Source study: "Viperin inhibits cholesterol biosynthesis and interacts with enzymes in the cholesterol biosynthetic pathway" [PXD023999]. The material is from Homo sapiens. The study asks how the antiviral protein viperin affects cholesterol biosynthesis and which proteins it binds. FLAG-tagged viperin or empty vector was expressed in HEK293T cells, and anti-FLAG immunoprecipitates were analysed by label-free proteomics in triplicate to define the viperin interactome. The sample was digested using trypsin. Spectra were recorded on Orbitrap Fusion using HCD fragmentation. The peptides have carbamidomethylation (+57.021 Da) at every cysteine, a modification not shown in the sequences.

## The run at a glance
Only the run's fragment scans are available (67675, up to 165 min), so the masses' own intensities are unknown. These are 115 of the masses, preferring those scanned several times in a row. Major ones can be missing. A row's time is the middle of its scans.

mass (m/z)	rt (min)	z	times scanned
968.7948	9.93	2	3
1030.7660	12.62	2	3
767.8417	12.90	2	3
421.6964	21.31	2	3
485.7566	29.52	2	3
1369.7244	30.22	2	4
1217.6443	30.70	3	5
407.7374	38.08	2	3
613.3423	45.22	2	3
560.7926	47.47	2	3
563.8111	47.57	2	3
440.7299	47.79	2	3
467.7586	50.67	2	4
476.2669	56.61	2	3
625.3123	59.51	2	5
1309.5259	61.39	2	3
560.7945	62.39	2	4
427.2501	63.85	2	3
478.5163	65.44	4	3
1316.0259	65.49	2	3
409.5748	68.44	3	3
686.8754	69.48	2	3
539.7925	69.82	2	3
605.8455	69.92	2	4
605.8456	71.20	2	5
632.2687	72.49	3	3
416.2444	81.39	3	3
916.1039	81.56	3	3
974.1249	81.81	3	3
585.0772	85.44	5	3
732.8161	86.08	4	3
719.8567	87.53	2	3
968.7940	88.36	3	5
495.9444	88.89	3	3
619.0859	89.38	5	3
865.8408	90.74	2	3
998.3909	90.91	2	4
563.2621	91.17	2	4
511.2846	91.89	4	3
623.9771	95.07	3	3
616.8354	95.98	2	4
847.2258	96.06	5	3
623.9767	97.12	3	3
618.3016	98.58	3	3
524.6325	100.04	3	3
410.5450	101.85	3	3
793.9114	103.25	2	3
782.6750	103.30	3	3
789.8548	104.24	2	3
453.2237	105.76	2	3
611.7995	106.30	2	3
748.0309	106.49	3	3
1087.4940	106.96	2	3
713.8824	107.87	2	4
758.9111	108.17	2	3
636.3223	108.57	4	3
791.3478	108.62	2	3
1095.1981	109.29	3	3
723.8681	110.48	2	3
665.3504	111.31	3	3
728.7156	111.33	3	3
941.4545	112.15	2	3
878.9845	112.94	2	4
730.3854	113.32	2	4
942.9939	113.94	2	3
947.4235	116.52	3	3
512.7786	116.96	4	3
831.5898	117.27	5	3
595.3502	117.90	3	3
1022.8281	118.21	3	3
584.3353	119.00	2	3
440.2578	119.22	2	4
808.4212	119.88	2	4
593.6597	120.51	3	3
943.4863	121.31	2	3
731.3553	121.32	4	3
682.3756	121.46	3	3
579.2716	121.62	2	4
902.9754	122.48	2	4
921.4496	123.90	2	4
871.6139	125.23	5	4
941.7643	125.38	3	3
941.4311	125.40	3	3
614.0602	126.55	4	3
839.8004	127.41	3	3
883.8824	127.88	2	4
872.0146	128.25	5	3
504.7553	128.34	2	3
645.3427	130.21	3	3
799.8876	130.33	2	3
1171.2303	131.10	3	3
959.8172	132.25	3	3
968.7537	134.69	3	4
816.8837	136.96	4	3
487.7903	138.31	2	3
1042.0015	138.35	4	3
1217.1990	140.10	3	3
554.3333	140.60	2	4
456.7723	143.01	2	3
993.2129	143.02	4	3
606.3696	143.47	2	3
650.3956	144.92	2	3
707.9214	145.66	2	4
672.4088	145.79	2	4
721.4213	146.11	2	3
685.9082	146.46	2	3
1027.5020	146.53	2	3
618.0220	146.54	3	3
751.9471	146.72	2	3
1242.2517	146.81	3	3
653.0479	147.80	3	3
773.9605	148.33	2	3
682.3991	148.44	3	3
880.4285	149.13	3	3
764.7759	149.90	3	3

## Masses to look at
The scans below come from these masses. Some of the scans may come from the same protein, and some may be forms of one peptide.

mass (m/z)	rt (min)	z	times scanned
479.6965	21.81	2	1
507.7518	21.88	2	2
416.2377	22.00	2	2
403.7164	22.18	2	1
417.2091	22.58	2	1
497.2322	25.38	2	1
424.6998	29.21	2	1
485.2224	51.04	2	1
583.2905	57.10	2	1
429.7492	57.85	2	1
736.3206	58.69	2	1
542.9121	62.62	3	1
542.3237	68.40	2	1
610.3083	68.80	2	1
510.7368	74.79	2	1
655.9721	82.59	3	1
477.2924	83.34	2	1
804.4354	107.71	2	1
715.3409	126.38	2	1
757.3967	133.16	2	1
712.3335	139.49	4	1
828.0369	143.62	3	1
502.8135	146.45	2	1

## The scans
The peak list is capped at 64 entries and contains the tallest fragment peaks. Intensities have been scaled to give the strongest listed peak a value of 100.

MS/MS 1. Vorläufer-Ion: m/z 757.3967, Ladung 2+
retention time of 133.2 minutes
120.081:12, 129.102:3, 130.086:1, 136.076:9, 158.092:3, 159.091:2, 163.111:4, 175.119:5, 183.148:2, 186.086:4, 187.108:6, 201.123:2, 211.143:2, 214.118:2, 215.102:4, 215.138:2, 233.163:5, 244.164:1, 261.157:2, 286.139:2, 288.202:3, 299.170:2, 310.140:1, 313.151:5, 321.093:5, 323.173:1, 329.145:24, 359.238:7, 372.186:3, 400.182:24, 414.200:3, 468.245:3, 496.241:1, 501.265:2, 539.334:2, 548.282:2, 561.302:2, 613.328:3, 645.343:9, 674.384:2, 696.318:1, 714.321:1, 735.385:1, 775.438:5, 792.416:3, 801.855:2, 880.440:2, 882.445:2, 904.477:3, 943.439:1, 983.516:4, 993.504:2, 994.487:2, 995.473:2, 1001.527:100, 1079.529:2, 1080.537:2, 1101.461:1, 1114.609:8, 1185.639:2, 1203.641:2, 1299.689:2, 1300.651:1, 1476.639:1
Assignment: DVNALPETLSDALR
Reliability: confident, 99%
Could also be: none
From: Midasin (MDN1, Q9NU22)
Explained peaks: 158.092 (y1-NH3), 175.119 (y1), 183.148 (int. LP-CO), 186.086 (int. NA), 187.108 (a2), 201.123 (int. LS), 211.143 (int. LP), 214.118 (int. VN), 215.102 (b2), 215.138 (int. TL), 288.202 (y2), 299.170 (int. NAL), 329.145 (b3), 359.238 (y3), 372.186 (a4), 400.182 (b4), 496.241 (b5-NH3), 501.265 (y9++), 561.302 (y5), 674.384 (y6), 775.438 (y7), 904.477 (y8), 983.516 (y9-H2O), 1001.527 (y9), 1114.609 (y10), 1185.639 (y11), 1299.689 (y12)

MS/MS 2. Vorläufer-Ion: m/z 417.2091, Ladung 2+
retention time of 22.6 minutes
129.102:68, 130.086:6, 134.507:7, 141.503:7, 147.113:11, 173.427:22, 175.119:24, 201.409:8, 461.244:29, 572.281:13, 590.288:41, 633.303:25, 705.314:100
Assignment: KDETNAR
Reliability: confident, 99%
Could also be: none
From: Transcription elongation factor A protein 1 (TCEA1, P23193)
Explained peaks: 175.119 (y1), 461.244 (y4), 572.281 (y5-H2O), 590.288 (y5), 705.314 (y6)

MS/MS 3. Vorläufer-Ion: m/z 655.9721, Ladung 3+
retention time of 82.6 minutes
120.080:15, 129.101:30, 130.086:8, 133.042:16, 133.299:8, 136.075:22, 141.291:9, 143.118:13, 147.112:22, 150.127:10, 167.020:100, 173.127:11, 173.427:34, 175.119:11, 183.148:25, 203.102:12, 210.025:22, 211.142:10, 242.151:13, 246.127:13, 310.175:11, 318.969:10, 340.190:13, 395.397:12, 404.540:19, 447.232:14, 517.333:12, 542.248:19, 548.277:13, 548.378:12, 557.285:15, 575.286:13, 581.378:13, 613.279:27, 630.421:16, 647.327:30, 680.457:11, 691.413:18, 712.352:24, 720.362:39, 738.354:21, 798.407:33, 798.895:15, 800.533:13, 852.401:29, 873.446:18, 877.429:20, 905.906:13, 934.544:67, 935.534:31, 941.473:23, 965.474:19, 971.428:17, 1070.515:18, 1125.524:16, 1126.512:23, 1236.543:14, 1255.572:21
Assignment: PLESDAVECLNYQHYK
Reliability: confident, 99%
Could also be: none
From: Heterogeneous nuclear ribonucleoprotein K (HNRNPK, P61978)
Explained peaks: 129.101 (y1-H2O), 130.086 (y1-NH3), 133.042 (immonium C(cam)), 136.075 (immonium Y), 147.112 (y1), 183.148 (a2), 211.142 (b2), 310.175 (y2), 340.190 (b3), 447.232 (y3), 542.248 (b5), 557.285 (y4-H2O), 575.286 (y4), 613.279 (b6), 712.352 (b7), 738.354 (y5), 852.401 (y6), 965.474 (y7), 1125.524 (y8), 1236.543 (y9-H2O)

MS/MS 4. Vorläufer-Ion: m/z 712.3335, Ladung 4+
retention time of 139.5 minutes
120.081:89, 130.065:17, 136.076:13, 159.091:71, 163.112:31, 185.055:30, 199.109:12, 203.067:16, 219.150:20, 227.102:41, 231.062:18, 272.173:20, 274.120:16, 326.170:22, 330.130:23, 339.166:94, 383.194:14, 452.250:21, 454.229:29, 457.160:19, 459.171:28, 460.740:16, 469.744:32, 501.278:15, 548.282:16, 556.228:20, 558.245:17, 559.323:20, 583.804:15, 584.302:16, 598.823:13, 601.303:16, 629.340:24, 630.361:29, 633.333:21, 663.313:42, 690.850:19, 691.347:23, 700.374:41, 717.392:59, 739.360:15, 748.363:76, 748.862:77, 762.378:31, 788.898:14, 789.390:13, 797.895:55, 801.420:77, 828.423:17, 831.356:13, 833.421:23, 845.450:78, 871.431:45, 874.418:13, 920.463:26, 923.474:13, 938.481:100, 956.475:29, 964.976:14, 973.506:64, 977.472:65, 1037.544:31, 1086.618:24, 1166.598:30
Assignment: no peptide assigned

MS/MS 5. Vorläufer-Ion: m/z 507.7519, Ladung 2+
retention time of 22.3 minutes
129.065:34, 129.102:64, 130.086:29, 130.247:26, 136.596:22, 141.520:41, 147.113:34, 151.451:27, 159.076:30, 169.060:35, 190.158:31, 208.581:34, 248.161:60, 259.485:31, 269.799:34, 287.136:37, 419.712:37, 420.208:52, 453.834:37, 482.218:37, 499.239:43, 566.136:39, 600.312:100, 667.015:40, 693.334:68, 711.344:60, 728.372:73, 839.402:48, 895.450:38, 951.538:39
Assignment: TGQQNTHTK
Reliability: confident, 99%
Could also be: none
From: Neurofibromin (NF1, P21359)
Explained peaks: 129.102 (y1-H2O), 130.086 (y1-NH3), 147.113 (y1), 159.076 (b2), 248.161 (y2), 287.136 (b3), 419.712 (y7-H2O++), 420.208 (y7-NH3++), 499.239 (precursor-NH3++), 600.312 (y5), 711.344 (y6-NH3), 728.372 (y6), 839.402 (y7-NH3), 895.450 (y8-H2O)

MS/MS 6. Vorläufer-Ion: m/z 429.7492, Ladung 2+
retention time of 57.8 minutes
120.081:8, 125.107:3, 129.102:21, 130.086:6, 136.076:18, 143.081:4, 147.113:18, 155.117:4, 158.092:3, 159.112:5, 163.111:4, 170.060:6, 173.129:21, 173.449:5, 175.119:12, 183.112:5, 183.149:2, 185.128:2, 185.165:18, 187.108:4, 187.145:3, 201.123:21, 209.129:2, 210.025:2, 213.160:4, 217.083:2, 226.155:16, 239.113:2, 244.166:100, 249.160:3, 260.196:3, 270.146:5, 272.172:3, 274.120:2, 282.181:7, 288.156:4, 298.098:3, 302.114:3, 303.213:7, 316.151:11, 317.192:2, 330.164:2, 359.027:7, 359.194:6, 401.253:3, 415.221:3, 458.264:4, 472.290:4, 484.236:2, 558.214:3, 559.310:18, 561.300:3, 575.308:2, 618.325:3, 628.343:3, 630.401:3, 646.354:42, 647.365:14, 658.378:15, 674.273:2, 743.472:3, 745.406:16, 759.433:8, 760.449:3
Assignment: LSVTVDPK
Reliability: confident, 99%
Could also be: none
From: Vigilin (HDLBP, Q00341)
Explained peaks: 129.102 (y1-H2O), 130.086 (y1-NH3), 147.113 (y1), 159.112 (int. SV-CO), 173.129 (a2), 183.112 (b2-H2O), 187.108 (int. SV), 201.123 (b2), 226.155 (y2-H2O), 244.166 (y2), 270.146 (int. SVT-H2O), 282.181 (b3-H2O), 288.156 (int. SVT), 316.151 (int. TVD), 359.194 (y3), 415.221 (int. VTVD), 458.264 (y4), 559.310 (y5), 658.378 (y6), 745.406 (y7)

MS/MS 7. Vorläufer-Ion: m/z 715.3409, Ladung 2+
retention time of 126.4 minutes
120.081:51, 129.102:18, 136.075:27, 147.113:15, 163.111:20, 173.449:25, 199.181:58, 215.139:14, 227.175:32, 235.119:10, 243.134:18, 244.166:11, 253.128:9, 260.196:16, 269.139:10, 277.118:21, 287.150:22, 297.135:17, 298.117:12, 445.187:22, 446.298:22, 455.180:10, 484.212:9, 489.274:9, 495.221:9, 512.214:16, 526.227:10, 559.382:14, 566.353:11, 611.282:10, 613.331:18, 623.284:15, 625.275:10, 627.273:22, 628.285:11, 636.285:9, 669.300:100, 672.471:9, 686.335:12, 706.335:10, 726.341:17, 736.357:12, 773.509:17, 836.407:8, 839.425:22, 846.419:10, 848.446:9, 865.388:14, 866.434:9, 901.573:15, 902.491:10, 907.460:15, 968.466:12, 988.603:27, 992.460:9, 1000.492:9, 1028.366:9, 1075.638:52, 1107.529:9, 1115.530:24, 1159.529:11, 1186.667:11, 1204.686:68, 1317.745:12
Assignment: QWFELVTASDHP
Reliability: confident, 99%
Could also be: none
From: Midasin (MDN1, Q9NU22)
Explained peaks: 120.081 (immonium F), 235.119 (y2-H2O), 253.128 (y2), 287.150 (a2), 297.135 (b2-H2O), 298.117 (b2-NH3), 445.187 (b3-NH3), 455.180 (y4), 526.227 (y5), 627.273 (y6), 686.335 (b5-H2O), 706.335 (precursor-H2O++), 726.341 (y7), 839.425 (y8), 968.466 (y9), 1115.530 (y10), 1159.529 (b10-H2O)

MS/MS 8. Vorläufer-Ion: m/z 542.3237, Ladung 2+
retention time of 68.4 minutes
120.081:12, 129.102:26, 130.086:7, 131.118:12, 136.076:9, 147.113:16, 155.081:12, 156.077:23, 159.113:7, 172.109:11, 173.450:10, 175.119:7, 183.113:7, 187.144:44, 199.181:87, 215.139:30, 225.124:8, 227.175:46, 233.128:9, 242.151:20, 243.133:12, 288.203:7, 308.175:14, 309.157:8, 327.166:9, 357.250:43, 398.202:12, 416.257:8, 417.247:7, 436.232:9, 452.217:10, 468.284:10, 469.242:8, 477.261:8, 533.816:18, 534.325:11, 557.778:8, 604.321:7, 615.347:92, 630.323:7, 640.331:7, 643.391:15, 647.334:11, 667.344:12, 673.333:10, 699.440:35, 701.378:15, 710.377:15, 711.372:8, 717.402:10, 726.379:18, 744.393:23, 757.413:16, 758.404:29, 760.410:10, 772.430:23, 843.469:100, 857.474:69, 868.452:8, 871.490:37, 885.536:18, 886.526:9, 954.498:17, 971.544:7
Assignment: LILEPTQAAK
Reliability: confident, 99%
Could also be: none
From: Midasin (MDN1, Q9NU22)
Explained peaks: 129.102 (y1-H2O), 130.086 (y1-NH3), 147.113 (y1), 199.181 (a2), 227.175 (b2), 308.175 (y6++), 309.157 (int. PTQ-H2O), 327.166 (int. PTQ), 398.202 (int. PTQA), 417.247 (y4), 469.242 (int. PTQAA), 533.816 (precursor-NH3++), 615.347 (y6), 726.379 (y7-H2O), 744.393 (y7), 857.474 (y8)

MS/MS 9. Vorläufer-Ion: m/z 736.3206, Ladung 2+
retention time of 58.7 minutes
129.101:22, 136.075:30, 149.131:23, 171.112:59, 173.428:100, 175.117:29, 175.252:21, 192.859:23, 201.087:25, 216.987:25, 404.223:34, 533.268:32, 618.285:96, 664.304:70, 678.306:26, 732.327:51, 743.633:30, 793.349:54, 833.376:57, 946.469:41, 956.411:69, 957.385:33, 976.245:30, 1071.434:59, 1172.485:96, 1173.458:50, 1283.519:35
Assignment: VAETDYEMETQR
Reliability: confident, 99%
Could also be: none
From: Neurofibromin (NF1, P21359)
Explained peaks: 136.075 (immonium Y), 171.112 (b2), 175.117 (y1), 201.087 (int. AE), 404.223 (y3), 533.268 (y4), 664.304 (y5), 793.349 (y6), 956.411 (y7), 1071.434 (y8), 1172.485 (y9), 1283.519 (y10-H2O)

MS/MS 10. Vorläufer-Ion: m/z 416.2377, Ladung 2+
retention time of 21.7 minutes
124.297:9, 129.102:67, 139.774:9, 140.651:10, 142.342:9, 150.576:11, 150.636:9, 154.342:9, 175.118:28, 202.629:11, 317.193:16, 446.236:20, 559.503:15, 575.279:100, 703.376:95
Assignment: KKEEAAR
Reliability: confident, 99%
Could also be: none
From: Cysteine--tRNA ligase, cytoplasmic (CARS1, P49589)
Explained peaks: 175.118 (y1), 317.193 (y3), 446.236 (y4), 575.279 (y5), 703.376 (y6)

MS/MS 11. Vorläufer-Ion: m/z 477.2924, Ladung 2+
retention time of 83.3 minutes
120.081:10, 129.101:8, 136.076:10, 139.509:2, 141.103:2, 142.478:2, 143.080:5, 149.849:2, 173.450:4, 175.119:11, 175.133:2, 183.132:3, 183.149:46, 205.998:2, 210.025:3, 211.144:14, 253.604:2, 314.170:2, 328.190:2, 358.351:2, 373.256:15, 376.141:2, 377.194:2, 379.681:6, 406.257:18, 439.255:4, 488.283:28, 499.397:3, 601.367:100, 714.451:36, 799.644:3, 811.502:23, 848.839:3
Assignment: AAPIIDVVR
Reliability: confident, 99%
Could also be: none
From: Large ribosomal subunit protein uL15 (RPL27A, P46776)
Explained peaks: 143.080 (b2), 175.119 (y1), 183.149 (int. PI-CO), 211.144 (int. PI), 314.170 (int. DVV), 373.256 (y3), 406.257 (y7++), 439.255 (int. PIID), 488.283 (y4), 601.367 (y5), 714.451 (y6), 811.502 (y7)

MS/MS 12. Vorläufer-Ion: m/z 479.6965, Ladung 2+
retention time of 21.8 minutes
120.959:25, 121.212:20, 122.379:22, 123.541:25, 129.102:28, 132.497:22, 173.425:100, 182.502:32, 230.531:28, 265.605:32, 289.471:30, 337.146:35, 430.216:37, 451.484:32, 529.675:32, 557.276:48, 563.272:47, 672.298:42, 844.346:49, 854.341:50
Assignment: NGDDGTHDK
Reliability: probable, 90%
Could also be: none
From: Apoptotic chromatin condensation inducer in the nucleus (ACIN1, Q9UKV3)
Explained peaks: 129.102 (y1-H2O), 557.276 (y5), 672.298 (y6), 844.346 (y8)

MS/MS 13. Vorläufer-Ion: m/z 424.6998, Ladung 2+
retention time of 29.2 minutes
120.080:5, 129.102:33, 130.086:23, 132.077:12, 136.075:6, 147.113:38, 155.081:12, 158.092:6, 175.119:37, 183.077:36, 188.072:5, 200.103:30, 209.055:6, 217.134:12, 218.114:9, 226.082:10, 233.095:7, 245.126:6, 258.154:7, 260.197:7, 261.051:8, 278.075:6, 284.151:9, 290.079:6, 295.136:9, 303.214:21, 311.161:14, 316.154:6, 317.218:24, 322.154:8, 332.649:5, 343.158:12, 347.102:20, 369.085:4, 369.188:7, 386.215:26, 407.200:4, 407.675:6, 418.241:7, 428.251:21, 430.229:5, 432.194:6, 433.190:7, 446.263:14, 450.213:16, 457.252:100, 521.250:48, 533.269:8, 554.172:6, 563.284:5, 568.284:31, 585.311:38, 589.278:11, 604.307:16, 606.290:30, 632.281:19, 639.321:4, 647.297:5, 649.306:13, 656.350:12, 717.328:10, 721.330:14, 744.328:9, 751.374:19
Assignment: NQCEGIK
Reliability: confident, 99%
Could also be: none
From: Exportin-1 (XPO1, O14980)
Explained peaks: 129.102 (y1-H2O), 130.086 (y1-NH3), 147.113 (y1), 226.082 (b2-NH3), 260.197 (y2), 295.136 (y5-NH3++), 317.218 (y3), 428.251 (y4-H2O), 446.263 (y4), 606.290 (y5), 717.328 (y6-NH3)

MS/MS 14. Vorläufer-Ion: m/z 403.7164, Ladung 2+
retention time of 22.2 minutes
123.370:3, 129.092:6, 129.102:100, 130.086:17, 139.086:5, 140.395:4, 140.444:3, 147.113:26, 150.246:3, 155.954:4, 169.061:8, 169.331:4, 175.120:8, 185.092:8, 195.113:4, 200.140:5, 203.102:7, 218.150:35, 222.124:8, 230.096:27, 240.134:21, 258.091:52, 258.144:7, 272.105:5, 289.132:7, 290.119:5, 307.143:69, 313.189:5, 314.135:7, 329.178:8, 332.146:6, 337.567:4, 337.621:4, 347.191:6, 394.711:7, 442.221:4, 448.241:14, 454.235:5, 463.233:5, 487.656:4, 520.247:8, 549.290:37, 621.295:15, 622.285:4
Assignment: EKTTEAK
Reliability: confident, 99%
Could also be: none
From: Zinc finger Ran-binding domain-containing protein 2 (ZRANB2, O95218)
Explained peaks: 129.102 (y1-H2O), 130.086 (y1-NH3), 147.113 (y1), 200.140 (y2-H2O), 218.150 (y2), 240.134 (b2-H2O), 258.144 (b2), 314.135 (int. TTE-H2O), 329.178 (y3-H2O), 332.146 (int. TTE), 347.191 (y3), 394.711 (precursor-H2O++), 448.241 (y4), 549.290 (y5)

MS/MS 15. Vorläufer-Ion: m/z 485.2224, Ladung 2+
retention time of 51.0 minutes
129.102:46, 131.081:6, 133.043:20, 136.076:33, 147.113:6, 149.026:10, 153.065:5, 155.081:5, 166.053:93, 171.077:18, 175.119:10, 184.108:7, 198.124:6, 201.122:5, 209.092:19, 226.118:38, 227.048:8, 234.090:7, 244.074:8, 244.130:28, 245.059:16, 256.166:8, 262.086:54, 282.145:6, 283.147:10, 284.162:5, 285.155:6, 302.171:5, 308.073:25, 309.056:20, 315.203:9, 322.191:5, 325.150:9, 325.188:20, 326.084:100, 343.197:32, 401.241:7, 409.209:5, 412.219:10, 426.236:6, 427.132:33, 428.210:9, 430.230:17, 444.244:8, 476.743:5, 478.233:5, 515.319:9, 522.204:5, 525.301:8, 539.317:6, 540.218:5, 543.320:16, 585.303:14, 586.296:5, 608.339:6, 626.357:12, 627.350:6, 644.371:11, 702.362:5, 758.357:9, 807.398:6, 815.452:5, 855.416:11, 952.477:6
Assignment: DKVSLTCM[Oxidation]
Reliability: confident, 99%
Could also be: none
Explained peaks: 133.043 (immonium C(cam)), 166.053 (y1), 201.122 (int. SL), 226.118 (b2-H2O), 244.130 (b2), 262.086 (y2-CH4SO), 284.162 (int. SLT-H2O), 302.171 (int. SLT), 308.073 (y2-H2O), 315.203 (a3), 325.188 (b3-H2O), 326.084 (y2), 343.197 (b3), 401.241 (int. VSLT), 412.219 (b4-H2O), 427.132 (y3), 430.230 (b4), 515.319 (a5), 522.204 (y4-H2O), 525.301 (b5-H2O), 540.218 (y4), 543.320 (b5), 626.357 (b6-H2O), 644.371 (b6)

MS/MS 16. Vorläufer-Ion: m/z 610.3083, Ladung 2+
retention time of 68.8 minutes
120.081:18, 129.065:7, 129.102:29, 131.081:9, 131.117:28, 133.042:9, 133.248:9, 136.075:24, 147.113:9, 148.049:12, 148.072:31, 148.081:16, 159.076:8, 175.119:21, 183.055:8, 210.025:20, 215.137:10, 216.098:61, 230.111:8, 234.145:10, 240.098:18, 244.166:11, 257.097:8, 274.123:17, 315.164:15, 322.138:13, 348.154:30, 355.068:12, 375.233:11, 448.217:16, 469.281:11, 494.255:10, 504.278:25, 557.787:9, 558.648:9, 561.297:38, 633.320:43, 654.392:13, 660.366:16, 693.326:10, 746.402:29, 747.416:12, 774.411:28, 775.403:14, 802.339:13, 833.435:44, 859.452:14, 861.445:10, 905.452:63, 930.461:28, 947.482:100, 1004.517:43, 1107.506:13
Assignment: SQVMNVIGSER
Reliability: confident, 99%
Could also be: none
From: Dedicator of cytokinesis protein 1 (DOCK1, Q14185)
Explained peaks: 175.119 (y1), 216.098 (b2), 315.164 (b3), 448.217 (y4), 494.255 (y9-NH3++), 557.787 (y10-H2O++), 561.297 (y5), 660.366 (y6), 774.411 (y7), 905.452 (y8), 1004.517 (y9)

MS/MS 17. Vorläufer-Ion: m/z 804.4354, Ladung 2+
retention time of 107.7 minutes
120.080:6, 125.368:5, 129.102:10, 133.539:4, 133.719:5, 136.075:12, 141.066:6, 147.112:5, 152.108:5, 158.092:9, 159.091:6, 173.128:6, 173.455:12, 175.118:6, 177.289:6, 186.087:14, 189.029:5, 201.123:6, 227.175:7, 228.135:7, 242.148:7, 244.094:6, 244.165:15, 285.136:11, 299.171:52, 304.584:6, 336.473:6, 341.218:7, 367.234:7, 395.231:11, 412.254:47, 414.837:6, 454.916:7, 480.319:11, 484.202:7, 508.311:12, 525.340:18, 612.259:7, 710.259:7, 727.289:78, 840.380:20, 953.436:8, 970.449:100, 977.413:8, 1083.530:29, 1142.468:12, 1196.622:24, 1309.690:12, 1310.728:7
Assignment: NALLLLPEEQQDPK
Reliability: confident, 99%
Could also be: none
From: CCR4-NOT transcription complex subunit 10 (CNOT10, Q9H9A5)
Explained peaks: 129.102 (y1-H2O), 147.112 (y1), 158.092 (a2), 186.087 (b2), 227.175 (int. LL), 244.094 (int. QD), 244.165 (y2), 299.171 (b3), 395.231 (b4-NH3), 412.254 (b4), 484.202 (int. PEEQ), 508.311 (b5-NH3), 525.340 (b5), 612.259 (int. PEEQQ), 727.289 (int. PEEQQD), 970.449 (y8), 1083.530 (y9), 1196.622 (y10), 1309.690 (y11)

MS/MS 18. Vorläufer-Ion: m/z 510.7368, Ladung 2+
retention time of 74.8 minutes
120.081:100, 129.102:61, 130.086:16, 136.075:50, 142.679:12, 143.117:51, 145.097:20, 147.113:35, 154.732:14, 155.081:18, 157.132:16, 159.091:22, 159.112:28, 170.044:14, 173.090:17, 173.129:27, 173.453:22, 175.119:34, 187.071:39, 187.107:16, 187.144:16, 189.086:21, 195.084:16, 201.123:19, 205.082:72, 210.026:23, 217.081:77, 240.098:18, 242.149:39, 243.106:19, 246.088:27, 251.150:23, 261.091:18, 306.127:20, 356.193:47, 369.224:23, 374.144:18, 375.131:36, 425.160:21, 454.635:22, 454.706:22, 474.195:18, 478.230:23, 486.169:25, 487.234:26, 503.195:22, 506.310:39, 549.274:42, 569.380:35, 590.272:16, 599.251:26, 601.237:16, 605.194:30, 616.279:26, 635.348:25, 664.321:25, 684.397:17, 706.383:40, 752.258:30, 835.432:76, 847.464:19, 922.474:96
Assignment: LQNMEVTDA
Reliability: confident, 99%
Could also be: none
From: Serine--tRNA ligase, cytoplasmic (SARS1, P49591)
Explained peaks: 187.071 (y2-H2O), 205.082 (y2), 242.149 (b2), 306.127 (y3), 356.193 (b3), 487.234 (b4), 599.251 (b5-NH3), 616.279 (b5)

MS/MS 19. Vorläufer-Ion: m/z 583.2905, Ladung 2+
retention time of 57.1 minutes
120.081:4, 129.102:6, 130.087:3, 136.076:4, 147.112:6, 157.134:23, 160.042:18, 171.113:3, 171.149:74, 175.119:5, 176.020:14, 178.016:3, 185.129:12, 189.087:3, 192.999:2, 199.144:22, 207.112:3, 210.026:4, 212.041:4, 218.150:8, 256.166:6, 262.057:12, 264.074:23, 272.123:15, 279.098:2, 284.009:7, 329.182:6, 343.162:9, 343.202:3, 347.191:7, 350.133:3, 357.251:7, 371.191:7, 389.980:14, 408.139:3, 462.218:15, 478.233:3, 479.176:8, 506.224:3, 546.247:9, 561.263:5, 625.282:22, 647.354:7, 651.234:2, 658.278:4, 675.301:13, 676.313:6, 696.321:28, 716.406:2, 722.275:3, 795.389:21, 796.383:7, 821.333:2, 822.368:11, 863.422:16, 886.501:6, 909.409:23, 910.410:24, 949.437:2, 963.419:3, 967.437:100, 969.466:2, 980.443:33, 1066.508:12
Assignment: VVGDVAYDEAK
Reliability: confident, 99%
Could also be: none
From: C-1-tetrahydrofolate synthase, cytoplasmic (MTHFD1, P11586)
Explained peaks: 129.102 (y1-H2O), 130.087 (y1-NH3), 136.076 (immonium Y), 147.112 (y1), 171.113 (int. VA), 171.149 (a2), 199.144 (b2), 218.150 (y2), 256.166 (b3), 272.123 (int. VGD), 279.098 (int. YD), 329.182 (y3-H2O), 343.162 (int. GDVA), 347.191 (y3), 350.133 (int. AYD), 371.191 (b4), 408.139 (int. YDE), 462.218 (y4), 479.176 (int. AYDE), 625.282 (y5), 696.321 (y6), 795.389 (y7), 910.410 (y8), 949.437 (y9-H2O), 967.437 (y9), 1066.508 (y10)
Likely co-fragmented peptide: ALASFNQEER (2+, m/z 582.79): 175.119 (y1), 185.129 (b2), 561.263 (y4), 675.301 (y5), 822.368 (y6), 909.409 (y7), 980.443 (y8)

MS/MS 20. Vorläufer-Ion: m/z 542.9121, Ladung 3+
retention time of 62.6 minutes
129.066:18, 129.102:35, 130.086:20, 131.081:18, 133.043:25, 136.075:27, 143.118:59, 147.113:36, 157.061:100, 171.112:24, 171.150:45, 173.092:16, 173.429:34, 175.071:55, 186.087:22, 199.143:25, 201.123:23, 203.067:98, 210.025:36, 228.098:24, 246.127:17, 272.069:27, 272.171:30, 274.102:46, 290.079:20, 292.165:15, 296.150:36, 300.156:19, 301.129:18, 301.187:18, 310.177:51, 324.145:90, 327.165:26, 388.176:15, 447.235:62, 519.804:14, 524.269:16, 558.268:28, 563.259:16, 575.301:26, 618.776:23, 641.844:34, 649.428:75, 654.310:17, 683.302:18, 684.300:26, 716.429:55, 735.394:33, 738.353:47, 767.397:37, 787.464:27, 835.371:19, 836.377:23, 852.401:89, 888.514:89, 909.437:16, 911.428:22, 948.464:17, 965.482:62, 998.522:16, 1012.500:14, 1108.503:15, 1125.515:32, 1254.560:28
Compared with scan 3, the neutral mass is about 339.18 Da lighter. Recurring here: scan 3's y1, y2, y3, y5, y6, y7 and y8. Shifted by that mass: that scan's b5 to 203.067 (b2 here), b6 to 274.102 (b3 here).
Assignment: SDAVECLNYQHYK
Reliability: confident, 99%
Could also be: none
From: Heterogeneous nuclear ribonucleoprotein K (HNRNPK, P61978)
Explained peaks: 129.102 (y1-H2O), 130.086 (y1-NH3), 133.043 (immonium C(cam)), 136.075 (immonium Y), 147.113 (y1), 175.071 (a2), 203.067 (b2), 274.102 (b3), 292.165 (y2-H2O), 300.156 (int. AVE), 310.177 (y2), 447.235 (y3), 558.268 (y4-NH3), 563.259 (y8++), 575.301 (y4), 618.776 (y9-H2O++), 738.353 (y5), 835.371 (y6-NH3), 852.401 (y6), 948.464 (y7-NH3), 965.482 (y7), 1108.503 (y8-NH3), 1125.515 (y8), 1254.560 (y9)

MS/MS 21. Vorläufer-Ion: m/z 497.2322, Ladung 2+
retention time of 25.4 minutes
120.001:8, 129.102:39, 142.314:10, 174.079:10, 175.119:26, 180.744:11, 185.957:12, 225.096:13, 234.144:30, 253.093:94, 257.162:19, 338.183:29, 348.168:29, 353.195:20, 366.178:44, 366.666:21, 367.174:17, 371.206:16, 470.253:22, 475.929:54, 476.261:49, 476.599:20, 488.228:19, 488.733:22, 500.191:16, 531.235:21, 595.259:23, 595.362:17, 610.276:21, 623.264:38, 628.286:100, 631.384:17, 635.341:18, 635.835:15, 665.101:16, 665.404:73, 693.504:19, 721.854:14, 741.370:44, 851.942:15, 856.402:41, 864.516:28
Assignment: HDIPCHSK
Reliability: confident, 99%
Could also be: none
From: Transcription initiation factor TFIID subunit 2 (TAF2, Q6P1X5)
Explained peaks: 129.102 (y1-H2O), 225.096 (a2), 234.144 (y2), 253.093 (b2), 338.183 (a3), 348.168 (b3-H2O), 353.195 (y3-H2O), 366.178 (b3), 371.206 (y3), 488.228 (precursor-H2O++), 488.733 (precursor-H2O++ isotope), 531.235 (y4), 610.276 (y5-H2O), 623.264 (b5), 628.286 (y5), 741.370 (y6), 856.402 (y7)

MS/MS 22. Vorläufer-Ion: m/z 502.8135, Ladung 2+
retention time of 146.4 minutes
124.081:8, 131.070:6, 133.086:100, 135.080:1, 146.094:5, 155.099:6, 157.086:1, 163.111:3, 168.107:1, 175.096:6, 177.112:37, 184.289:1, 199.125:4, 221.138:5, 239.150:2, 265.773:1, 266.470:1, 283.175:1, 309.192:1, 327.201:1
Assignment: no confident match

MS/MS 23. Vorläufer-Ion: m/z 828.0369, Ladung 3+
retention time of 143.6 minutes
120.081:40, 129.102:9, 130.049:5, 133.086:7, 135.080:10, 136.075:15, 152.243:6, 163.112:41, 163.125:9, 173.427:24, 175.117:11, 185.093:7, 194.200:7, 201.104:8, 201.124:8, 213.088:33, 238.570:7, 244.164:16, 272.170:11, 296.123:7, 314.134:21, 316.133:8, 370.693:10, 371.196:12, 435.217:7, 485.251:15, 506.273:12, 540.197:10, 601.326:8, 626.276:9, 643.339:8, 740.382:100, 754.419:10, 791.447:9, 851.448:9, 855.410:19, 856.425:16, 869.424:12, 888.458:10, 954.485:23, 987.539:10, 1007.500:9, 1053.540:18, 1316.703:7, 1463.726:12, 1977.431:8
Assignment: EDPDTPMSFFDFVVDPHSFPR
Reliability: probable, 90%
Could also be: none
From: Non-structural maintenance of chromosomes element 4 homolog A (NSMCE4A, Q9NXX6)
Explained peaks: 120.081 (immonium F), 175.117 (y1), 185.093 (int. DP-CO), 213.088 (int. DP), 272.170 (y2), 314.134 (a3), 316.133 (int. PMS), 370.693 (y6++), 506.273 (y4), 540.197 (b5-H2O), 643.339 (y5), 740.382 (y6), 855.410 (y7), 954.485 (y8), 1053.540 (y9)

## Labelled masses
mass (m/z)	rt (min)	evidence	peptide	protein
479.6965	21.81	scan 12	NGDDGTHDK	ACIN1
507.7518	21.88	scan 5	TGQQNTHTK	NF1
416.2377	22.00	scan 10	KKEEAAR	CARS1
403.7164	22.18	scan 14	EKTTEAK	ZRANB2
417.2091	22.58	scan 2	KDETNAR	TCEA1
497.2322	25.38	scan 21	HDIPCHSK	TAF2
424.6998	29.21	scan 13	NQCEGIK	XPO1
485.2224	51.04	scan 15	DKVSLTCM[Oxidation]	-
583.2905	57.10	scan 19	VVGDVAYDEAK	MTHFD1
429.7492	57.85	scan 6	LSVTVDPK	HDLBP
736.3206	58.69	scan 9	VAETDYEMETQR	NF1
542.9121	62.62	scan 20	SDAVECLNYQHYK	HNRNPK
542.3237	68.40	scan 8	LILEPTQAAK	MDN1
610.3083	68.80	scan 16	SQVMNVIGSER	DOCK1
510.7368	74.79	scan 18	LQNMEVTDA	SARS1
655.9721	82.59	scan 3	PLESDAVECLNYQHYK	HNRNPK
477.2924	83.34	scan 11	AAPIIDVVR	RPL27A
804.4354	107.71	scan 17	NALLLLPEEQQDPK	CNOT10
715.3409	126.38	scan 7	QWFELVTASDHP	MDN1
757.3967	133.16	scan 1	DVNALPETLSDALR	MDN1
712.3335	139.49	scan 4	unassigned	-
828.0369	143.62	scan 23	EDPDTPMSFFDFVVDPHSFPR	NSMCE4A
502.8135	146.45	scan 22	unassigned	-

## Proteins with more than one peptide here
- Scans 1, 7 and 8: 3 peptides of Midasin (MDN1, Q9NU22). These scans cover residues 5333-5342 and 5571-5596 of its 5596 residues.
- Scans 3 and 20: 2 peptides of Heterogeneous nuclear ribonucleoprotein K (HNRNPK, P61978). These scans cover residues 124-139 of its 463 residues.
- Scans 5 and 9: 2 peptides of Neurofibromin (NF1, P21359). These scans cover residues 25-33 and 2572-2583 of its 2839 residues.